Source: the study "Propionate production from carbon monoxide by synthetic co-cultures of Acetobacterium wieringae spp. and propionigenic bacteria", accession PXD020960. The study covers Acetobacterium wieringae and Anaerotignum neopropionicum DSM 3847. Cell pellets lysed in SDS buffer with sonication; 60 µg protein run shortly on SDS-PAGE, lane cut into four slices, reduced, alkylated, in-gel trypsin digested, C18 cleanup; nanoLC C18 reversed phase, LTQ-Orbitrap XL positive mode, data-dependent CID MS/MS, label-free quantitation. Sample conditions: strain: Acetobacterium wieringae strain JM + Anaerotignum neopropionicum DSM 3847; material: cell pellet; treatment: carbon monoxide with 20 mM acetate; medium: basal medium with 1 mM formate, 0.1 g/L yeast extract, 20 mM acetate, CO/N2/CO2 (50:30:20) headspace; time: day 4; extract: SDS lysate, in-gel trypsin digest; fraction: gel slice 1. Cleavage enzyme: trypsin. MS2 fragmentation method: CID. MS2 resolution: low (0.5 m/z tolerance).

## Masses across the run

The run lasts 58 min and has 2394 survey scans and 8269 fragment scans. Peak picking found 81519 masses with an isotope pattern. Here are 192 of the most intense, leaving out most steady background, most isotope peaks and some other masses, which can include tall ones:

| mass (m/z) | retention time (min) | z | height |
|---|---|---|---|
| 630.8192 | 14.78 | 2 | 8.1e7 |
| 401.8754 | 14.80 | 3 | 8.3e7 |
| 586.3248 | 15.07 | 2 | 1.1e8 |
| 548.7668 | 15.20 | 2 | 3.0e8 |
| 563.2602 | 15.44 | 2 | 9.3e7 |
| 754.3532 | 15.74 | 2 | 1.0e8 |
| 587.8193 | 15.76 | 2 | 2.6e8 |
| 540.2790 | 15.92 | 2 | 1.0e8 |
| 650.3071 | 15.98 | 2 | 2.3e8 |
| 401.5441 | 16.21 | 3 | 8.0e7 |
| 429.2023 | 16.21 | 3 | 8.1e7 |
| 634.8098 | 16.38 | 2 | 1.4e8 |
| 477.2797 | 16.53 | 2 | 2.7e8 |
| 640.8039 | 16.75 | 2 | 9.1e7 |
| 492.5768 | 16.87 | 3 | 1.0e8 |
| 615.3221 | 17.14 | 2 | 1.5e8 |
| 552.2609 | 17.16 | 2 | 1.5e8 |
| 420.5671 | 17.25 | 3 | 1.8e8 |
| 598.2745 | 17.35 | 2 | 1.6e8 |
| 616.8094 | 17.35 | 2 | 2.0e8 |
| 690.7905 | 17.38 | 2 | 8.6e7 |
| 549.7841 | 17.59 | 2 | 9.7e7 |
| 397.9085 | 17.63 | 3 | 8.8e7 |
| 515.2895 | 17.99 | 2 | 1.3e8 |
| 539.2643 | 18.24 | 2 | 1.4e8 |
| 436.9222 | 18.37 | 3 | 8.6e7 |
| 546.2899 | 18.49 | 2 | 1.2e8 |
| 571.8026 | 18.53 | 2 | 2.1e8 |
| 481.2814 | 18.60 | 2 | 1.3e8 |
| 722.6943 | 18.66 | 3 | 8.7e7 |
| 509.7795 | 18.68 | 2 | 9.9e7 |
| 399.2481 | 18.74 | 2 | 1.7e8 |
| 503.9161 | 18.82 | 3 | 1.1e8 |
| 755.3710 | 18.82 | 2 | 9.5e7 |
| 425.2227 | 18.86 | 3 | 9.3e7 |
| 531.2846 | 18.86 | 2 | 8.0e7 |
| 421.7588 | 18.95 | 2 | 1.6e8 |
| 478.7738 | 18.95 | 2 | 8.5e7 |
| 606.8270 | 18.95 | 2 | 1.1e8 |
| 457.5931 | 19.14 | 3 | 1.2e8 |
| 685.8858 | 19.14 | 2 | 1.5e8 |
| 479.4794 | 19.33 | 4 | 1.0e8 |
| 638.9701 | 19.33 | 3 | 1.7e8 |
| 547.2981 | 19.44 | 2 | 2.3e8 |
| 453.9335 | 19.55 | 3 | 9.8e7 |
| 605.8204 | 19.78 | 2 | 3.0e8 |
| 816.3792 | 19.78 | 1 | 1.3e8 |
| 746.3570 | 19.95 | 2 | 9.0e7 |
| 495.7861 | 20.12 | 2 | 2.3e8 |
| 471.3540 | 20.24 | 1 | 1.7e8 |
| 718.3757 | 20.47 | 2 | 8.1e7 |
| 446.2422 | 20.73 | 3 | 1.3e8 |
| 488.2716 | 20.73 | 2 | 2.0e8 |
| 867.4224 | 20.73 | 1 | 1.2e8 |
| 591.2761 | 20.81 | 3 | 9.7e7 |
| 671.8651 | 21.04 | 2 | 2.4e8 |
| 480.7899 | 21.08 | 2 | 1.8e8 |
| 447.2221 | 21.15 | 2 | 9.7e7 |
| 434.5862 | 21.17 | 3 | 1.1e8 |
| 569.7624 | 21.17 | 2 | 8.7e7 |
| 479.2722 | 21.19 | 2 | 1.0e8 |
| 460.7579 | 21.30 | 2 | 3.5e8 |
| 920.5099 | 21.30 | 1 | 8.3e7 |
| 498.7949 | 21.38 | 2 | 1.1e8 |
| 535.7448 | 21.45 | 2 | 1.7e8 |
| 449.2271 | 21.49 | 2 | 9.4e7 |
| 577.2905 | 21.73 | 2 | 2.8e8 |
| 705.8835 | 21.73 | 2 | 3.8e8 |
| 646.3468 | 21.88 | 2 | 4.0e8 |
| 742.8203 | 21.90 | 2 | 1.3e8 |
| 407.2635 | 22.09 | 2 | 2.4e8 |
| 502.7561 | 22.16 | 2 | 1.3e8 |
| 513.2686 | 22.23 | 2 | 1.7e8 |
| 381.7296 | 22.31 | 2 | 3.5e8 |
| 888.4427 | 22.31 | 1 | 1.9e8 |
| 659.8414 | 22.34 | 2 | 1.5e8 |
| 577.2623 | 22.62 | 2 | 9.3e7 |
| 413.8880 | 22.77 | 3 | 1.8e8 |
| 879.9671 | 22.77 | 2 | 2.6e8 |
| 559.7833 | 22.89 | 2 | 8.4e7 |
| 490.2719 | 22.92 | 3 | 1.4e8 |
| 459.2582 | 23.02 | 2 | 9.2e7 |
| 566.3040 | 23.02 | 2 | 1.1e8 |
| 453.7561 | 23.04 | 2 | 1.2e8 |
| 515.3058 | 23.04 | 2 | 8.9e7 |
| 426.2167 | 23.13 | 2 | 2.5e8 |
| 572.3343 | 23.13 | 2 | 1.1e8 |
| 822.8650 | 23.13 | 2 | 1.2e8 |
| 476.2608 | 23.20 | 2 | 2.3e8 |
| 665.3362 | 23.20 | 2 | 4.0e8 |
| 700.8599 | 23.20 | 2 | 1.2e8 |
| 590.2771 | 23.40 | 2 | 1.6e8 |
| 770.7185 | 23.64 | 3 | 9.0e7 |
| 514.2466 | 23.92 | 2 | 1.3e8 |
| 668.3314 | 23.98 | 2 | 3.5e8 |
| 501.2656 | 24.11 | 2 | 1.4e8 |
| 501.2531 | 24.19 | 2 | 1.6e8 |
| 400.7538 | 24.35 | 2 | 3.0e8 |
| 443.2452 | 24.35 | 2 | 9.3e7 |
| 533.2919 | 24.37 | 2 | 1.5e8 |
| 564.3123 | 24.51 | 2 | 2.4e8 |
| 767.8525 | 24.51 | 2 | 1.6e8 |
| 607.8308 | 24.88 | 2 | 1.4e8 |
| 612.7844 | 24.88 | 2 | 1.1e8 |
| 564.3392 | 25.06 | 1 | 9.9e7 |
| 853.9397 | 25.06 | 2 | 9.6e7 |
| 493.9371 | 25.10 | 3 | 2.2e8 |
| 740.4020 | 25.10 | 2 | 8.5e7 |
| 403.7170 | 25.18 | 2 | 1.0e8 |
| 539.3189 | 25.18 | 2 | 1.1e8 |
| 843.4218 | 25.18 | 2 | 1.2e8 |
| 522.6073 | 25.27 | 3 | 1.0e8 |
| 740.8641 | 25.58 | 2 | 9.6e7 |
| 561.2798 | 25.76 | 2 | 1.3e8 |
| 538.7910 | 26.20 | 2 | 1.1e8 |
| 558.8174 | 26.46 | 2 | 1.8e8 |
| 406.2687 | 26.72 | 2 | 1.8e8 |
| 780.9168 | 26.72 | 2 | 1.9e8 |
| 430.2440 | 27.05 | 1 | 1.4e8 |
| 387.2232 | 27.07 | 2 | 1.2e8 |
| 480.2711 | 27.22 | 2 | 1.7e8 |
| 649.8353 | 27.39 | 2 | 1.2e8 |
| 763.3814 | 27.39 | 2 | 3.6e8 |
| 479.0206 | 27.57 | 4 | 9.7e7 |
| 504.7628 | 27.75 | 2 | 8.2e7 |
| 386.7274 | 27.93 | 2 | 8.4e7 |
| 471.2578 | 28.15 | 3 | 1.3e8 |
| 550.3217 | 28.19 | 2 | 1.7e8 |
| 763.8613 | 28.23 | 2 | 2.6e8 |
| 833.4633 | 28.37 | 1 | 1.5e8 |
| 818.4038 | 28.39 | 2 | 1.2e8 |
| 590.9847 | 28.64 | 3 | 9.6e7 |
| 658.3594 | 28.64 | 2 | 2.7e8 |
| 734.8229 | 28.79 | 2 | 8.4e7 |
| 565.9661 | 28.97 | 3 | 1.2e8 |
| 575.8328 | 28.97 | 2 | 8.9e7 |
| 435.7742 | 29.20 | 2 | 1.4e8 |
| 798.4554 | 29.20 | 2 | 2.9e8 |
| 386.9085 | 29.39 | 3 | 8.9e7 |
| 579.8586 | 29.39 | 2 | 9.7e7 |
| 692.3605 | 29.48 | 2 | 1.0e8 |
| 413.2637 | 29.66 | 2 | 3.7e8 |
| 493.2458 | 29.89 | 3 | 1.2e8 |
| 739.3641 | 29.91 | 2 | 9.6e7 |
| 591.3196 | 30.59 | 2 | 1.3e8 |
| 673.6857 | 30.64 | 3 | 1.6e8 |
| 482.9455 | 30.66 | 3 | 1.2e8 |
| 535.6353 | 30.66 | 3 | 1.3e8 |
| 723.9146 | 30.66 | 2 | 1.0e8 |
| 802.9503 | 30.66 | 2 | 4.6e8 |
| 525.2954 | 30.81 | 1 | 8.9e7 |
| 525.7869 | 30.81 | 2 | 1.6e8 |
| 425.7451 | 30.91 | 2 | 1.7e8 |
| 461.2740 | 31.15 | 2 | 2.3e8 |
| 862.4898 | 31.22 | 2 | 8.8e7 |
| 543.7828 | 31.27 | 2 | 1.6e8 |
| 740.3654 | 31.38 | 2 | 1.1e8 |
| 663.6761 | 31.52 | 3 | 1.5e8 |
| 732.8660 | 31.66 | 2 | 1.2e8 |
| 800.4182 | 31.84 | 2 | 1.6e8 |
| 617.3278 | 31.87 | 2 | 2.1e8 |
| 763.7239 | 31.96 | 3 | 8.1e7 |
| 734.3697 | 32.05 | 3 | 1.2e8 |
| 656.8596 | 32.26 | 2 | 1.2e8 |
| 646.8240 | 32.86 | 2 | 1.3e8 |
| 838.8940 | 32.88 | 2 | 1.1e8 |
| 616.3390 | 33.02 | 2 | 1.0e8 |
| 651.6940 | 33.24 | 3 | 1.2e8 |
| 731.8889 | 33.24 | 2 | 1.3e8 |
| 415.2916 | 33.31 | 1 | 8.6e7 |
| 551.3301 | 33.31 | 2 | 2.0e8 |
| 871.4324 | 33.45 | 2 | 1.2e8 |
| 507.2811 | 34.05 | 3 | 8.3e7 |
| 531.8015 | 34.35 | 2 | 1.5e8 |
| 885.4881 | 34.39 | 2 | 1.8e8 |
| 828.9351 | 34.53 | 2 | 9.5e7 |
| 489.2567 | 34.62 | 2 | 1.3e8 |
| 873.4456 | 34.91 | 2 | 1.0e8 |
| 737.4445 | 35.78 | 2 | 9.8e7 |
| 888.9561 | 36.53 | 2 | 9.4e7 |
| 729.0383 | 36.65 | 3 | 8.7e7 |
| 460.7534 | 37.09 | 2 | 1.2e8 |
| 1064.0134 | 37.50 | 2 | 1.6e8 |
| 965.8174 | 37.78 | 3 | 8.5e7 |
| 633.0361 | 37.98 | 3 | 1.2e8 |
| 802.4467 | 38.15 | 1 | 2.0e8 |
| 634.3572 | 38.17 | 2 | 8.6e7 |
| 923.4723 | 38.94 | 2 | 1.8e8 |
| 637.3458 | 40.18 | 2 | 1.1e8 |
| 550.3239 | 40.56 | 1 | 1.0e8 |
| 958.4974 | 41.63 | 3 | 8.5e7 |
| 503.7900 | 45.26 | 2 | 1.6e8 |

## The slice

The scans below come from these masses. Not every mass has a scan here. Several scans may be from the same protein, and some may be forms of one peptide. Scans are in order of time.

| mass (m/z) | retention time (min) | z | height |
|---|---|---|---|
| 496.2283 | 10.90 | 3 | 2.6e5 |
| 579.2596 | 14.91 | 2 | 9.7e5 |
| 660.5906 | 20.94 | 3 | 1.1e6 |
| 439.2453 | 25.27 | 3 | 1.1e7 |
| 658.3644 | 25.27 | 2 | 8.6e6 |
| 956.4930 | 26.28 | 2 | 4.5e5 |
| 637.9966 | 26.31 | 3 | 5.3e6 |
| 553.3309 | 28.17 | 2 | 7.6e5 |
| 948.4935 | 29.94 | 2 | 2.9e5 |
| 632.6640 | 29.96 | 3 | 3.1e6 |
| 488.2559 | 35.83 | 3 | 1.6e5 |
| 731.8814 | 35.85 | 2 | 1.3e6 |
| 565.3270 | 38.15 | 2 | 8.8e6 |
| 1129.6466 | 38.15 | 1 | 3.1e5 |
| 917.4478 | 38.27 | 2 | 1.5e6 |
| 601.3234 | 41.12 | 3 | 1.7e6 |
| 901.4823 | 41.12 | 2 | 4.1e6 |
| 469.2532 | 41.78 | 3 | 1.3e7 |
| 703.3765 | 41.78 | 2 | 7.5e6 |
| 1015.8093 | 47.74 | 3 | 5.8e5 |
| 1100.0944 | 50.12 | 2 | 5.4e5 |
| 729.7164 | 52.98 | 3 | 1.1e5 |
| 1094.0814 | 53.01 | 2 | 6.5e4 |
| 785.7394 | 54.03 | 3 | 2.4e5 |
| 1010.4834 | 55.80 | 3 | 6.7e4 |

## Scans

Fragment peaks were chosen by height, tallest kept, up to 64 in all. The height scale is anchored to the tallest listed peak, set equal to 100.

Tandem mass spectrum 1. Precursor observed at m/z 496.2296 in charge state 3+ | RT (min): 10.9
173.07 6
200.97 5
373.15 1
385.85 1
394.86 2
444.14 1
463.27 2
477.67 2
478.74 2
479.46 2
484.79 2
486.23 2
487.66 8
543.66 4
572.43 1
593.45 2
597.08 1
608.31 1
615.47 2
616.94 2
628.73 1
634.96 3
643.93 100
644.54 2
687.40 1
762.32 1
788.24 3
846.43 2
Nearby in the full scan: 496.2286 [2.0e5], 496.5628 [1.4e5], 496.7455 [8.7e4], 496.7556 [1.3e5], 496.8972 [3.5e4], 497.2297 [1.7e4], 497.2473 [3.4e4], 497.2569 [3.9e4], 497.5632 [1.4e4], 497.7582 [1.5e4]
Matches: unassigned

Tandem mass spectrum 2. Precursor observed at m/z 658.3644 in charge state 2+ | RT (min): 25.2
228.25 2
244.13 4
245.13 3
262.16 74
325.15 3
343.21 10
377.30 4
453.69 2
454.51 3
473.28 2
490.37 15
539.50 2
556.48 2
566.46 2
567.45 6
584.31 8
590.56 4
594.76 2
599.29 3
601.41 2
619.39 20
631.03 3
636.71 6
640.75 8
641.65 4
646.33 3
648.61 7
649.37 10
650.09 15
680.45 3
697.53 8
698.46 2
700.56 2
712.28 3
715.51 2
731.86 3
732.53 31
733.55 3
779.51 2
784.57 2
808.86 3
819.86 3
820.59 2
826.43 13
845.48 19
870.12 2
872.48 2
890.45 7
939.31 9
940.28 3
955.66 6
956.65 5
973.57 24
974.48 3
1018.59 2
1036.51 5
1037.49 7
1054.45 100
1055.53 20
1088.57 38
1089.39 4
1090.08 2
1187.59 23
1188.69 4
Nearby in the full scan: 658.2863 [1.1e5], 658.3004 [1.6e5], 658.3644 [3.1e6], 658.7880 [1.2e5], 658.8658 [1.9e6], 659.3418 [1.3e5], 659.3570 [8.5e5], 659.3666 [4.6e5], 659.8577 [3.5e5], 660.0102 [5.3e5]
Matches: {"KVDQILELDSR": "99%"}
Annotation: 1054.45 -> b9, 262.16 -> y2, 1088.57 -> y9, 732.53 -> y6, 973.57 -> y8, 1187.59 -> y10, 619.39 -> y5, 1055.53 -> b9 M+1, 845.48 -> y7, 490.37 -> y4, 826.43 -> b7, 343.21 -> b3, 649.37 -> prec-18^2, 939.31 -> b8, 697.53 -> b6, 584.31 -> b5, 1037.49 -> b9-17, 955.66 -> y8-18, 567.45 -> b5-17, 1036.51 -> b9-18, 377.30 -> y3, 1188.69 -> y10 M+1, 244.13 -> y2-18, 1089.39 -> y9 M+1, 974.48 -> y8 M+1, 733.55 -> y6 M+1, 325.15 -> b3-18, 680.45 -> b6-17, 940.28 -> b8 M+1, 698.46 -> b6 M+1, 473.28 -> y4-17, 566.46 -> b5-18, 228.25 -> b2

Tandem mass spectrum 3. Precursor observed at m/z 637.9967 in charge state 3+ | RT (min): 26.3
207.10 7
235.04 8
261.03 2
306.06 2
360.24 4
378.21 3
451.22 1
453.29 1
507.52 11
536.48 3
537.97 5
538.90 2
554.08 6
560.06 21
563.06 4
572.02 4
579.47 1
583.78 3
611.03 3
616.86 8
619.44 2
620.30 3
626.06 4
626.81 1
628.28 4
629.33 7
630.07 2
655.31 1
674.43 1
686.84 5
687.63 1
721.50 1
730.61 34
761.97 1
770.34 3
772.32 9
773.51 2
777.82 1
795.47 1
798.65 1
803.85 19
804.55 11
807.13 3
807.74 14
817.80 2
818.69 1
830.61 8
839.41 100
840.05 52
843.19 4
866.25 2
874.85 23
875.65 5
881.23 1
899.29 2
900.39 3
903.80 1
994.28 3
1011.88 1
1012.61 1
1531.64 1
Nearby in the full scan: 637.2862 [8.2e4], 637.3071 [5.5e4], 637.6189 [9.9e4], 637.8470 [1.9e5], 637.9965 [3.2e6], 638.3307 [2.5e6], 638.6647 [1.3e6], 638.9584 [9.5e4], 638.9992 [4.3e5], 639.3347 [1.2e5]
Matches: {"YAAM(+15.99)SDDELKGQTLILK": "99%"}
Annotation: 839.41 -> y15^2, 730.61 -> y13^2, 560.06 -> y15^3, 803.85 -> y14^2, 507.52 -> y9^2, 772.32 -> y7, 830.61 -> y15-18^2, 235.04 -> b2, 207.10 -> a2, 629.33 -> y11^2, 686.84 -> y12^2, 572.02 -> y10^2, 563.06 -> y10-18^2, 536.48 -> y14^3, 583.78 -> y16^3, 994.28 -> b9-18, 900.39 -> y8, 620.30 -> y11-18^2, 899.29 -> b8, 773.51 -> y7 M+1

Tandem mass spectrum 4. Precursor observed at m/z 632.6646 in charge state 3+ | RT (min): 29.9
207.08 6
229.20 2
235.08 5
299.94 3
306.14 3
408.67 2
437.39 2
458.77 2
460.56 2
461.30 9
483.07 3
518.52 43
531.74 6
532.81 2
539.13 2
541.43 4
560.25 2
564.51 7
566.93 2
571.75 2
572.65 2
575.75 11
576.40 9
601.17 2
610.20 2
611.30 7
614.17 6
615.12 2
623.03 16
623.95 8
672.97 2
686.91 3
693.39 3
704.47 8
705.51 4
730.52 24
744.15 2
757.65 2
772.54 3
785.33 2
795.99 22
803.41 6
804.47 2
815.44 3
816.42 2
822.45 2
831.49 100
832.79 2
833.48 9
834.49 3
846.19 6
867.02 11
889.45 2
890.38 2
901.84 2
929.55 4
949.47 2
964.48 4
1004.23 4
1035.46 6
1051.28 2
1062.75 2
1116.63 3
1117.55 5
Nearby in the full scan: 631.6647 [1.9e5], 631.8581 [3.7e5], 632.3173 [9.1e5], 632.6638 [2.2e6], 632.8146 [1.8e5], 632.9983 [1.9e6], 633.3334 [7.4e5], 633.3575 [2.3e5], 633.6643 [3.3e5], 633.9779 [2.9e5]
Relative to scan 3, this peptide measures about 16.00 Da lighter. Shared peaks include that scan's b2, y7, y12^2 and y13^2. Moved by the same mass, divided by the ion's charge: that scan's y14^2 to 795.99, y15^2 to 831.49.
Matches: {"YAAMSDDELKGQTLILK": "99%"}
Annotation: 831.49 -> y15^2, 730.52 -> y13^2, 795.99 -> y14^2, 207.08 -> a2, 235.08 -> b2, 686.91 -> y12^2, 306.14 -> b3, 772.54 -> y7

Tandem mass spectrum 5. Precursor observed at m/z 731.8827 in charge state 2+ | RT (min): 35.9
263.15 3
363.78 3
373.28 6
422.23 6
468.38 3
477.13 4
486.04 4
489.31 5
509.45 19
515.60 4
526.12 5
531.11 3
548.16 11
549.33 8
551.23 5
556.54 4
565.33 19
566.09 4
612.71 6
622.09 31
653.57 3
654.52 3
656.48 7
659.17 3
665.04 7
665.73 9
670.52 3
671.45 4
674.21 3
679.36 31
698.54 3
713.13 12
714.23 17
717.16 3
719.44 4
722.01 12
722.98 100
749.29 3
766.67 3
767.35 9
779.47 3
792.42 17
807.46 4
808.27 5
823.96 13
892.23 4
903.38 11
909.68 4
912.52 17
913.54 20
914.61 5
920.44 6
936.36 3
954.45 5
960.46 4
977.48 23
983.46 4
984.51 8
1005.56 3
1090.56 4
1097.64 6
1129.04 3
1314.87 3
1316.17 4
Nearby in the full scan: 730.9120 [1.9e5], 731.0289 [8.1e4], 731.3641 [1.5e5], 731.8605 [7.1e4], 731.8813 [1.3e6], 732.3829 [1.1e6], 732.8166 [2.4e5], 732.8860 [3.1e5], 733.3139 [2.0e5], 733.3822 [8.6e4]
Matches: {"QDELGQLGLSFQK": "99%"}
Annotation: 722.98 -> prec-18^2, 622.09 -> y5, 679.36 -> y6, 977.48 -> y9, 792.42 -> y7, 903.38 -> y8-17, 767.35 -> b7-17, 422.23 -> y3, 920.44 -> y8, 526.12 -> b5-17, 954.45 -> b9, 489.31 -> y9^2, 1090.56 -> y10, 960.46 -> y9-17, 936.36 -> b9-18

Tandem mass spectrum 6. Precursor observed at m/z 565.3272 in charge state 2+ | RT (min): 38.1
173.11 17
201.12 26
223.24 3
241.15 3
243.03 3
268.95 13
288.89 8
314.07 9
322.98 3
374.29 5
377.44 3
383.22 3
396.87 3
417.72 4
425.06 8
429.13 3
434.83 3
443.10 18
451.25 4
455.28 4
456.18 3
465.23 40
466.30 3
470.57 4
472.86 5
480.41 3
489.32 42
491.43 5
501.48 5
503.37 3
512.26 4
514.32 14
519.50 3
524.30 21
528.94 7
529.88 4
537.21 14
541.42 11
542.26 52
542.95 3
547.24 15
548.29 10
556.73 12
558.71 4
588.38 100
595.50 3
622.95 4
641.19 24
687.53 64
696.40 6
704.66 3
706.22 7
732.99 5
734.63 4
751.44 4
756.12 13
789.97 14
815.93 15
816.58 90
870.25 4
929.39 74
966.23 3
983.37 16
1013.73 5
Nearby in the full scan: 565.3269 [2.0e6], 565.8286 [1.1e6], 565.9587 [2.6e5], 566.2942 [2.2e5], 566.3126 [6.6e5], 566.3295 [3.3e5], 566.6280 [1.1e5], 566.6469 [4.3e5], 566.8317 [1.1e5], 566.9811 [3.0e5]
Matches: {"SLIEVVDNLK": "99%"}
Annotation: 588.38 -> y5, 816.58 -> y7, 929.39 -> y8, 687.53 -> y6, 542.26 -> b5, 489.32 -> y4, 465.23 -> y8^2, 201.12 -> b2, 641.19 -> b6, 524.30 -> b5-18, 443.10 -> b4, 173.11 -> a2, 983.37 -> b9, 514.32 -> a5, 756.12 -> b7, 314.07 -> b3, 425.06 -> b4-18, 374.29 -> y3, 870.25 -> b8, 243.03 -> y2-17

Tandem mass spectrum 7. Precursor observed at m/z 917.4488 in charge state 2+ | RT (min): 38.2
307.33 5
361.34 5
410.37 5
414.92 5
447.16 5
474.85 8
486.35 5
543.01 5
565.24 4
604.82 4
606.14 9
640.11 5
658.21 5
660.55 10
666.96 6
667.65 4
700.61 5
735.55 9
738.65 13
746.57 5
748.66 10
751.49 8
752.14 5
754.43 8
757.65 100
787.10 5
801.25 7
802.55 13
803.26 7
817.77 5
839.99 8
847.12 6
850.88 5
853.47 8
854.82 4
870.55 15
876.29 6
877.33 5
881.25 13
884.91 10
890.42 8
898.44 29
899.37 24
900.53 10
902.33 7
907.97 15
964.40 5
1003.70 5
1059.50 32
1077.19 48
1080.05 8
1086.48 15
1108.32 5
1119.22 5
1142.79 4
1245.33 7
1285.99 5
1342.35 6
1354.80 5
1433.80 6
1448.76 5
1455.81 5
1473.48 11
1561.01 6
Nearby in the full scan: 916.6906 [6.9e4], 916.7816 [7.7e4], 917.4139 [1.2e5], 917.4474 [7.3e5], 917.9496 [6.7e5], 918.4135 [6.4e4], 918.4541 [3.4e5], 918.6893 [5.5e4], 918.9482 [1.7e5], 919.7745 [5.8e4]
Matches: {"AELGDFDSEIPADIVSR": "99%"}
Annotation: 757.65 -> y7, 1077.19 -> b10, 1059.50 -> b10-18, 1086.48 -> y10, 870.55 -> y8, 1473.48 -> b14, 660.55 -> y6, 853.47 -> y8-17, 361.34 -> y3, 964.40 -> b9, 486.35 -> b5, 1455.81 -> b14-18

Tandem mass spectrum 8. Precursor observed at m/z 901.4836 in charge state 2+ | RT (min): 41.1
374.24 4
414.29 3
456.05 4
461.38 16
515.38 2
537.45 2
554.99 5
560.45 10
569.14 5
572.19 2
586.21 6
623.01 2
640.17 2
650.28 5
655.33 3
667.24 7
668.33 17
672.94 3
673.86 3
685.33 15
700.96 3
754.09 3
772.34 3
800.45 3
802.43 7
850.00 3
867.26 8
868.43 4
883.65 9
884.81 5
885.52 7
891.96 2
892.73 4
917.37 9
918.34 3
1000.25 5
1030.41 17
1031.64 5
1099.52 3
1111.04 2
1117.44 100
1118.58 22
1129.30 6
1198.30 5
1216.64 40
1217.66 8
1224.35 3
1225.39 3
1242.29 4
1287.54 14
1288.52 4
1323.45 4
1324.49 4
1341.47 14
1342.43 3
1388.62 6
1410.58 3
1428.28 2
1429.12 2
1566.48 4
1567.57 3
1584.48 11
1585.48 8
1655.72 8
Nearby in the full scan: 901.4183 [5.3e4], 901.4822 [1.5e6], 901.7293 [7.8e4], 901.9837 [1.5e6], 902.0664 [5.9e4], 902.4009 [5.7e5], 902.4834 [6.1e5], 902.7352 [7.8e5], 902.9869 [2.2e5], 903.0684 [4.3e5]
Matches: {"IANDTAVSLDEIVSGVAK": "99%"}
Annotation: 1117.44 -> y11, 1216.64 -> y12, 1118.58 -> y11 M+1, 668.33 -> b7-17, 1030.41 -> y10, 461.38 -> y5, 685.33 -> b7, 1341.47 -> b13, 1287.54 -> y13, 1584.48 -> b16, 560.45 -> y6, 917.37 -> y9, 1655.72 -> b17, 1217.66 -> y12 M+1, 1585.48 -> b16 M+1, 867.26 -> b9-18, 885.52 -> b9, 802.43 -> y8, 667.24 -> b7-18, 586.21 -> b6, 1129.30 -> b11, 1388.62 -> y14, 569.14 -> b6-17, 1000.25 -> b10, 374.24 -> y4, 1288.52 -> y13 M+1, 1323.45 -> b13-18, 1324.49 -> b13-17, 1224.35 -> b12-18, 1099.52 -> y11-18, 772.34 -> b8, 1410.58 -> b14-18, 655.33 -> y7-18, 1342.43 -> b13 M+1, 918.34 -> y9 M+1

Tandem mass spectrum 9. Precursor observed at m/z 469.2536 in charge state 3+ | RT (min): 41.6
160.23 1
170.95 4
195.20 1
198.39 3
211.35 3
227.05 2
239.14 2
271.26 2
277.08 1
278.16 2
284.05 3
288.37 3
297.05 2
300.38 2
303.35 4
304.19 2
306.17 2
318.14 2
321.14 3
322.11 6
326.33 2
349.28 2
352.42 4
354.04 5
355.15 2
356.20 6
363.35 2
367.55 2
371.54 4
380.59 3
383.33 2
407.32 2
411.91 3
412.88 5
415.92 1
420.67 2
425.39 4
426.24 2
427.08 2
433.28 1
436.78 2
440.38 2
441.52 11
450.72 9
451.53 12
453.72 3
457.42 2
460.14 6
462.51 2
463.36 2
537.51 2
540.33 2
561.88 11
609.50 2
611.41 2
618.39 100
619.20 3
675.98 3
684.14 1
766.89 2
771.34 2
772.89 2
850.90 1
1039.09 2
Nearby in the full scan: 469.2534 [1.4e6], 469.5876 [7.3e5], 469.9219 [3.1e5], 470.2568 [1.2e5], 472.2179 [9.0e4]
Matches: {"GILDQIFDSNRK": "99%"}
Annotation: 618.39 -> y10^2, 451.53 -> b8^2, 561.88 -> y9^2, 450.72 -> y11^3, 170.95 -> b2, 284.05 -> b3

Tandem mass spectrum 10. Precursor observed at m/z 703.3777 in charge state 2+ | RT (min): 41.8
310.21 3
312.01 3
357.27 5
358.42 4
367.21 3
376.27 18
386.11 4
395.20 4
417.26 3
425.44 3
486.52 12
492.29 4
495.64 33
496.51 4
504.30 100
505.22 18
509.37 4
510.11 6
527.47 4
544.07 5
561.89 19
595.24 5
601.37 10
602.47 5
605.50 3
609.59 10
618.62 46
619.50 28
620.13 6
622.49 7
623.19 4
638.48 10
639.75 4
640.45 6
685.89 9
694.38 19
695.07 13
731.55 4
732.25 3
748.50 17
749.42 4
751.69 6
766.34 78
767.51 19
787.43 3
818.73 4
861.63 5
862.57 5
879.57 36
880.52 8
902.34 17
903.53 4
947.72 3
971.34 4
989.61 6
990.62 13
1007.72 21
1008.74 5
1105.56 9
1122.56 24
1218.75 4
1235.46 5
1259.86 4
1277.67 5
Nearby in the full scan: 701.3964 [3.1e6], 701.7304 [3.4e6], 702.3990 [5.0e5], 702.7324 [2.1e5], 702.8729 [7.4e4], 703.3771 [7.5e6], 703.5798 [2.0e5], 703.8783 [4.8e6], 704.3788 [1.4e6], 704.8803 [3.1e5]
Matches: {"GILDQIFDSNRK": "99%"}
Annotation: 504.30 -> y4, 766.34 -> y6, 618.62 -> y10^2, 879.57 -> y7, 1122.56 -> y9, 1007.72 -> y8, 694.38 -> prec-18^2, 561.89 -> y9^2, 767.51 -> y6 M+1, 505.22 -> y4 M+1, 902.34 -> b8, 748.50 -> y6-18, 990.62 -> y8-17, 601.37 -> y5-18, 609.59 -> y10-18^2, 1105.56 -> y9-17, 880.52 -> y7 M+1, 622.49 -> b6-18, 640.45 -> b6, 602.47 -> y5-18 M+1, 1008.74 -> y8 M+1, 527.47 -> b5, 1218.75 -> y10-17, 903.53 -> b8 M+1, 509.37 -> b5-18, 787.43 -> b7, 417.26 -> y3

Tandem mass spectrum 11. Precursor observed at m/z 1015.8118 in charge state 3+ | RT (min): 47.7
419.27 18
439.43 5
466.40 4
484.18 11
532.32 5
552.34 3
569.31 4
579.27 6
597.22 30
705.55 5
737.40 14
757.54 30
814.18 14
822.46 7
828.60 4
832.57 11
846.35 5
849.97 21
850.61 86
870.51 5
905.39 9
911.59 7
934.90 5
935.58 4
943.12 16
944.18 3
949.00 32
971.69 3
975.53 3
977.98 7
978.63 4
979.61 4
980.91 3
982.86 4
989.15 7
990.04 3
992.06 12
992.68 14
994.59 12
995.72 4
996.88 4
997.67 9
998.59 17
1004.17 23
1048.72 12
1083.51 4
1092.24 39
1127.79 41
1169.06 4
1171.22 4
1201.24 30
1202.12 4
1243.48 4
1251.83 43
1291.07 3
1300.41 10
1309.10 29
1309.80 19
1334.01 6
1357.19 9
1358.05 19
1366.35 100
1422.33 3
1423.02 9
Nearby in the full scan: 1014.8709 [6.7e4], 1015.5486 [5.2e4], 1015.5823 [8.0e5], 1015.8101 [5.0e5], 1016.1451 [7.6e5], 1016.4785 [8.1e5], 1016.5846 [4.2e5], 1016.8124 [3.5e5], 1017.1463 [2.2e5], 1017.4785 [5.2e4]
Matches: {"NSLNDTM(+15.99)ASLNEILGNINHSADEVASGSR": "99%"}
Annotation: 1366.35 -> y26^2, 1251.83 -> y24^2, 1127.79 -> y22^2, 1092.24 -> y21^2, 949.00 -> y27^3, 757.54 -> y15^2, 1201.24 -> y23^2, 1309.10 -> y25^2, 814.18 -> y16^2, 1048.72 -> y20^2, 992.06 -> y19^2, 1357.19 -> y26-18^2, 1423.02 -> y27^2, 846.35 -> b8-17, 934.90 -> y18^2, 705.55 -> y7, 870.51 -> y17^2, 978.63 -> y10, 1171.22 -> b22^2

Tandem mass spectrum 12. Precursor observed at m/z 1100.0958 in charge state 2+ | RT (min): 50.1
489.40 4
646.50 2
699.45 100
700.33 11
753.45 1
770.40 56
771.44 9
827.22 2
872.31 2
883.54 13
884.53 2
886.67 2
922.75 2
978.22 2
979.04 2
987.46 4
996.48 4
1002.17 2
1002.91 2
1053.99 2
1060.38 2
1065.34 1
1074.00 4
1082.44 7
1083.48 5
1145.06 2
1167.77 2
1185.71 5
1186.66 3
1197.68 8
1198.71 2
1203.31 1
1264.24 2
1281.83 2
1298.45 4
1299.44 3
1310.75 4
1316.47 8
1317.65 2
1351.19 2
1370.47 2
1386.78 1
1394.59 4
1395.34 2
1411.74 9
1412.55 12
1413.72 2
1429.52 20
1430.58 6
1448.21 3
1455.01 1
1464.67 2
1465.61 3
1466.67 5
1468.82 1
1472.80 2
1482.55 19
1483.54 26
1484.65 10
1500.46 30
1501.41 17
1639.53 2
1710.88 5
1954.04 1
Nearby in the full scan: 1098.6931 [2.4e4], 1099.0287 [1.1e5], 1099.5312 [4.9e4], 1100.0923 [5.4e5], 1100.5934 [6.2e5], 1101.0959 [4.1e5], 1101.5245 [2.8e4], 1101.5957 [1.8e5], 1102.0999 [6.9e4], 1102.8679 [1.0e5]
Matches: {"IIEGFNNTLNSLLAPINEAR": "99%"}
Annotation: 699.45 -> y6, 770.40 -> y7, 1500.46 -> b14, 1483.54 -> b14-17, 1429.52 -> b13, 1482.55 -> b14-18, 1501.41 -> b14 M+1, 883.54 -> y8, 1412.55 -> b13-17, 700.33 -> y6 M+1, 1484.65 -> b14-17 M+1, 1411.74 -> y13, 1316.47 -> b12, 1197.68 -> y11, 1430.58 -> b13 M+1, 1710.88 -> b16, 1185.71 -> b11-18, 996.48 -> y9, 1298.45 -> b12-18, 1310.75 -> y12, 489.40 -> y4, 1394.59 -> y13-17, 1299.44 -> b12-18 M+1, 1413.72 -> b13-17 M+1, 884.53 -> y8 M+1, 1198.71 -> y11 M+1, 1317.65 -> b12 M+1, 1954.04 -> b18

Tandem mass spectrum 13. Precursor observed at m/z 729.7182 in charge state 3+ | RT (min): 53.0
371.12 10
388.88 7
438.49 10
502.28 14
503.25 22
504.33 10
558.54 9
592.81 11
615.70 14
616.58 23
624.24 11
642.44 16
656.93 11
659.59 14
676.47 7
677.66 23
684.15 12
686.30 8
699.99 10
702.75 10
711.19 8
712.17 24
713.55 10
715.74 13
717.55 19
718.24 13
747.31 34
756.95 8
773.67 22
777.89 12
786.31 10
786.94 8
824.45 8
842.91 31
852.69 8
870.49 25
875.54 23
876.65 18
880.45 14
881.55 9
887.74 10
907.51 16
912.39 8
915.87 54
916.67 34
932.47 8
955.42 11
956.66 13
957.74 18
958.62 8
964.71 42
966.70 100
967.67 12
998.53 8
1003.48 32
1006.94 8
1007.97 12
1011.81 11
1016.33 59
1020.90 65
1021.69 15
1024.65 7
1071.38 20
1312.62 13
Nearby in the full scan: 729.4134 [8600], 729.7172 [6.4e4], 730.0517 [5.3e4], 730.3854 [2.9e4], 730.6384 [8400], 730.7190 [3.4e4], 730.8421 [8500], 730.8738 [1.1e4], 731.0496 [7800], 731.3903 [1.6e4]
Matches: {"GVVTGDIDLSNLQQMINEIK": "99%"}
Annotation: 966.70 -> y17^2, 1020.90 -> b19^2, 1016.33 -> y18^2, 915.87 -> y16^2, 964.71 -> b18^2, 747.31 -> y6, 1003.48 -> y8, 842.91 -> b16^2, 870.49 -> b9, 875.54 -> y7, 773.67 -> y13^2, 503.25 -> y4, 1071.38 -> b11, 957.74 -> y17-18^2 or b10, 642.44 -> b7, 659.59 -> y11^2, 502.28 -> y8^2, 1312.62 -> b13, 592.81 -> b12^2, 656.93 -> b13^2, 786.31 -> b15^2, 887.74 -> y15^2, 438.49 -> y7^2, 504.33 -> y4 M+1, 1006.94 -> y18-18^2

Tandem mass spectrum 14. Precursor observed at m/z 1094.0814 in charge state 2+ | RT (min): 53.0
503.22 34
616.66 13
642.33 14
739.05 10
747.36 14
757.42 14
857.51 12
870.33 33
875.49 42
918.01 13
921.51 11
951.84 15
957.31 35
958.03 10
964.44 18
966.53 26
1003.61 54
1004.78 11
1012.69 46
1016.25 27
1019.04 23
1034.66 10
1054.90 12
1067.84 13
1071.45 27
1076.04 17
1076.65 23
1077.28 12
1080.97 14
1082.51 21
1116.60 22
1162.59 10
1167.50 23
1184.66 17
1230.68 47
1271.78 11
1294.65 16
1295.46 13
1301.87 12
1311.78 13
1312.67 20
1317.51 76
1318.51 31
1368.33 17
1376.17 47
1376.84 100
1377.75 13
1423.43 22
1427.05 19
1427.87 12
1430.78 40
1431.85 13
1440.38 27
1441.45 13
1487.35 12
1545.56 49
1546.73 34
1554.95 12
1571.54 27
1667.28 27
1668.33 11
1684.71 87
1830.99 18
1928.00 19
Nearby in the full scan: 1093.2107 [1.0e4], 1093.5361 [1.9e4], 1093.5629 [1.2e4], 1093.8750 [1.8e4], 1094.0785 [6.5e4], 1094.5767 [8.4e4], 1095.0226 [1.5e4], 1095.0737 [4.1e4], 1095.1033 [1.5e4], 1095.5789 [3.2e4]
The same neutral mass as scan 13, in a different charge state and at about the same time. The peaks in common include scan 13's b11, b13, y4, y6, y7, y8, y17^2 and y18^2.
Matches: {"GVVTGDIDLSNLQQMINEIK": "90%"}
Annotation: 1684.71 -> b16, 1317.51 -> y11, 1003.61 -> y8, 1545.56 -> y13, 1230.68 -> y10, 875.49 -> y7, 1430.78 -> y12, 957.31 -> b10, 503.22 -> y4, 1546.73 -> y13 M+1, 870.33 -> b9, 1318.51 -> y11 M+1, 1571.54 -> b15, 1071.45 -> b11, 1016.25 -> y18^2, 966.53 -> y17^2, 1167.50 -> b12-17, 1116.60 -> y9, 1312.67 -> b13, 1928.00 -> b18, 1830.99 -> y16, 1184.66 -> b12, 1294.65 -> b13-18, 757.42 -> b8, 642.33 -> b7, 747.36 -> y6, 1431.85 -> y12 M+1, 1295.46 -> b13-18 M+1, 1004.78 -> y8 M+1

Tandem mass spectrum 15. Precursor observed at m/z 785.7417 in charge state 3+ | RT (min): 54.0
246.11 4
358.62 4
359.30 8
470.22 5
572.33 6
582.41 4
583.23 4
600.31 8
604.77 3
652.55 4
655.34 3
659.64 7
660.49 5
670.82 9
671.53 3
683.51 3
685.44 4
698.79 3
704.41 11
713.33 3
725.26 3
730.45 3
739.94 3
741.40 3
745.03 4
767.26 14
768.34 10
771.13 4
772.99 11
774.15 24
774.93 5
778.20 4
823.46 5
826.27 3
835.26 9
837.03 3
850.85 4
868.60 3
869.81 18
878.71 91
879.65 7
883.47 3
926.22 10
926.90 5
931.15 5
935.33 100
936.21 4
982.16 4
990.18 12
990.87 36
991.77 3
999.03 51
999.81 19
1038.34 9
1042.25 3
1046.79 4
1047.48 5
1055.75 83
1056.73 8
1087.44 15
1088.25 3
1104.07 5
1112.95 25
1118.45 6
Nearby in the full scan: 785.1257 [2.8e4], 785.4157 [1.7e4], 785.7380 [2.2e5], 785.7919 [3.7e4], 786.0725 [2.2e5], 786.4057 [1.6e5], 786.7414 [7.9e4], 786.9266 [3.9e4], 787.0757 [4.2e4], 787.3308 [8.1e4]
Matches: {"MNLQLSNTIGEIEQVLSNHSK": "99%"}
Annotation: 935.33 -> y17^2, 878.71 -> y16^2, 1055.75 -> y19^2, 999.03 -> y18^2, 1112.95 -> y20^2, 869.81 -> y16-18^2 or y16-17^2, 990.18 -> y18-18^2, 704.41 -> y19^3, 926.22 -> y17-18^2, 670.82 -> y12^2, 835.26 -> y15^2, 359.30 -> b3, 600.31 -> b5, 572.33 -> y5, 470.22 -> b4-17, 685.44 -> y6, 582.41 -> b5-18, 246.11 -> b2

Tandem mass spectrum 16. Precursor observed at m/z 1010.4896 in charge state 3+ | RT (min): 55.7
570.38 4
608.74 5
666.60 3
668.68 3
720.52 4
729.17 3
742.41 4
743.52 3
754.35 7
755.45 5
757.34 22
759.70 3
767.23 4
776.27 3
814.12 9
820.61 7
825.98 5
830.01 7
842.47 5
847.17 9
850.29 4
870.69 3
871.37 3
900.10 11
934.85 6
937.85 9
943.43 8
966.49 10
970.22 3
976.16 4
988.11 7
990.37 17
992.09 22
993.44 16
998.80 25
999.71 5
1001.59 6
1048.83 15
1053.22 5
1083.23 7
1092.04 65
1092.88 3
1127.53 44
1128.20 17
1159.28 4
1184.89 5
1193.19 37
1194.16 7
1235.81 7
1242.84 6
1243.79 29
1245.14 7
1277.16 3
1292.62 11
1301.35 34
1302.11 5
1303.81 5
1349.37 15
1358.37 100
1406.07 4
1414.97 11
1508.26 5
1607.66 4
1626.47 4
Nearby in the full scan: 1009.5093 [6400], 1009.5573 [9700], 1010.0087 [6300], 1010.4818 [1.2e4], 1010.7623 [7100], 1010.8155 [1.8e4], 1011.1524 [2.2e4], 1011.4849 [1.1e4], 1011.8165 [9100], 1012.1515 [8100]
Relative to scan 11, the neutral mass is about 15.97 Da lighter. Recurring here: scan 11's y15^2, y16^2, y17^2, y19^2, y20^2, y21^2 and y22^2. Shifted by that mass, divided by the ion's charge: scan 11's y23^2 to 1193.19, y24^2 to 1243.79, y25^2 to 1301.35, y26^2 to 1358.37, y27^2 to 1414.97.
Matches: {"NSLNDTMASLNEILGNINHSADEVASGSR": "90%"}
Annotation: 1358.37 -> y26^2, 1092.04 -> y21^2, 1127.53 -> y22^2, 1193.19 -> y23^2, 1301.35 -> y25^2, 1243.79 -> y24^2, 992.09 -> y19^2, 757.34 -> y15^2, 1349.37 -> y26-18^2, 1048.83 -> y20^2, 900.10 -> y26-18^3 or y26-17^3, 1414.97 -> y27^2, 847.17 -> b8, 814.12 -> y16^2, 943.43 -> y27^3, 776.27 -> b7, 1277.16 -> b24^2, 870.69 -> y17^2

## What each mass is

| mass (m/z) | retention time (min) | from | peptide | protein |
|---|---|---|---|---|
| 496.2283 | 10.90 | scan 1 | unlabelled | - |
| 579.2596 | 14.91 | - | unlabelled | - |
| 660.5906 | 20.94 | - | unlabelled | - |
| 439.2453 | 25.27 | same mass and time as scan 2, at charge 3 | KVDQILELDSR | secA |
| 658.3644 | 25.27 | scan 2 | KVDQILELDSR | secA |
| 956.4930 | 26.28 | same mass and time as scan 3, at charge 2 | YAAM(+15.99)SDDELKGQTLILK | secA |
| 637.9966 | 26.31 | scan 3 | YAAM(+15.99)SDDELKGQTLILK | secA |
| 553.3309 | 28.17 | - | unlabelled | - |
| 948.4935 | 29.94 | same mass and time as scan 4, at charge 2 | YAAMSDDELKGQTLILK | secA |
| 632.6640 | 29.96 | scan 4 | YAAMSDDELKGQTLILK | secA |
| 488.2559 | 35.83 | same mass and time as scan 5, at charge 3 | QDELGQLGLSFQK | Methyl-accepting chemotaxis protein (A0A5D0WWE0) |
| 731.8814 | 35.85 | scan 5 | QDELGQLGLSFQK | Methyl-accepting chemotaxis protein (A0A5D0WWE0) |
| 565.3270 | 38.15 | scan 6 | SLIEVVDNLK | Methyl-accepting chemotaxis protein (A0A5D0WWE0) |
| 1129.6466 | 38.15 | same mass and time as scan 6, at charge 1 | SLIEVVDNLK | Methyl-accepting chemotaxis protein (A0A5D0WWE0) |
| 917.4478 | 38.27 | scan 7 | AELGDFDSEIPADIVSR | Methyl-accepting chemotaxis protein (A0A5D0WWE0) |
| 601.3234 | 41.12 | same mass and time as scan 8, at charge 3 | IANDTAVSLDEIVSGVAK | Methyl-accepting chemotaxis protein (A0A5D0WWE0) |
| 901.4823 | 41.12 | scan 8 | IANDTAVSLDEIVSGVAK | Methyl-accepting chemotaxis protein (A0A5D0WWE0) |
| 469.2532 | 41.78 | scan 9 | GILDQIFDSNRK | secA |
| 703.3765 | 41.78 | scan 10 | GILDQIFDSNRK | secA |
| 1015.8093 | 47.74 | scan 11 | NSLNDTM(+15.99)ASLNEILGNINHSADEVASGSR | Methyl-accepting chemotaxis protein (A0A5D0WWE0) |
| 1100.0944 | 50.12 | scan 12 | IIEGFNNTLNSLLAPINEAR | Methyl-accepting chemotaxis protein (A0A5D0WWE0) |
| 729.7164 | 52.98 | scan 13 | GVVTGDIDLSNLQQMINEIK | Methyl-accepting chemotaxis protein (A0A5D0WWE0) |
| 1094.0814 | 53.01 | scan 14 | GVVTGDIDLSNLQQMINEIK | Methyl-accepting chemotaxis protein (A0A5D0WWE0) |
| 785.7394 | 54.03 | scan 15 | MNLQLSNTIGEIEQVLSNHSK | Methyl-accepting chemotaxis protein (A0A5D0WWE0) |
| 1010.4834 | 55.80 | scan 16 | NSLNDTMASLNEILGNINHSADEVASGSR | Methyl-accepting chemotaxis protein (A0A5D0WWE0) |

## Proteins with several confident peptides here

- Scans 2, 3, 4, 9 and 10: 3 peptides of Protein translocase subunit SecA (secA, A0A5D0WNY4). These scans cover residues 2-13 and 21-48 of its 836 residues.
- Scans 5, 6, 7, 8, 11, 12, 13, 14, 15 and 16: 8 peptides of Methyl-accepting chemotaxis protein (FXB42_02505, A0A5D0WWE0). These scans cover residues 48-68, 194-213, 345-374, 410-419, 544-563, 726-754 and 906-923 of its 991 residues.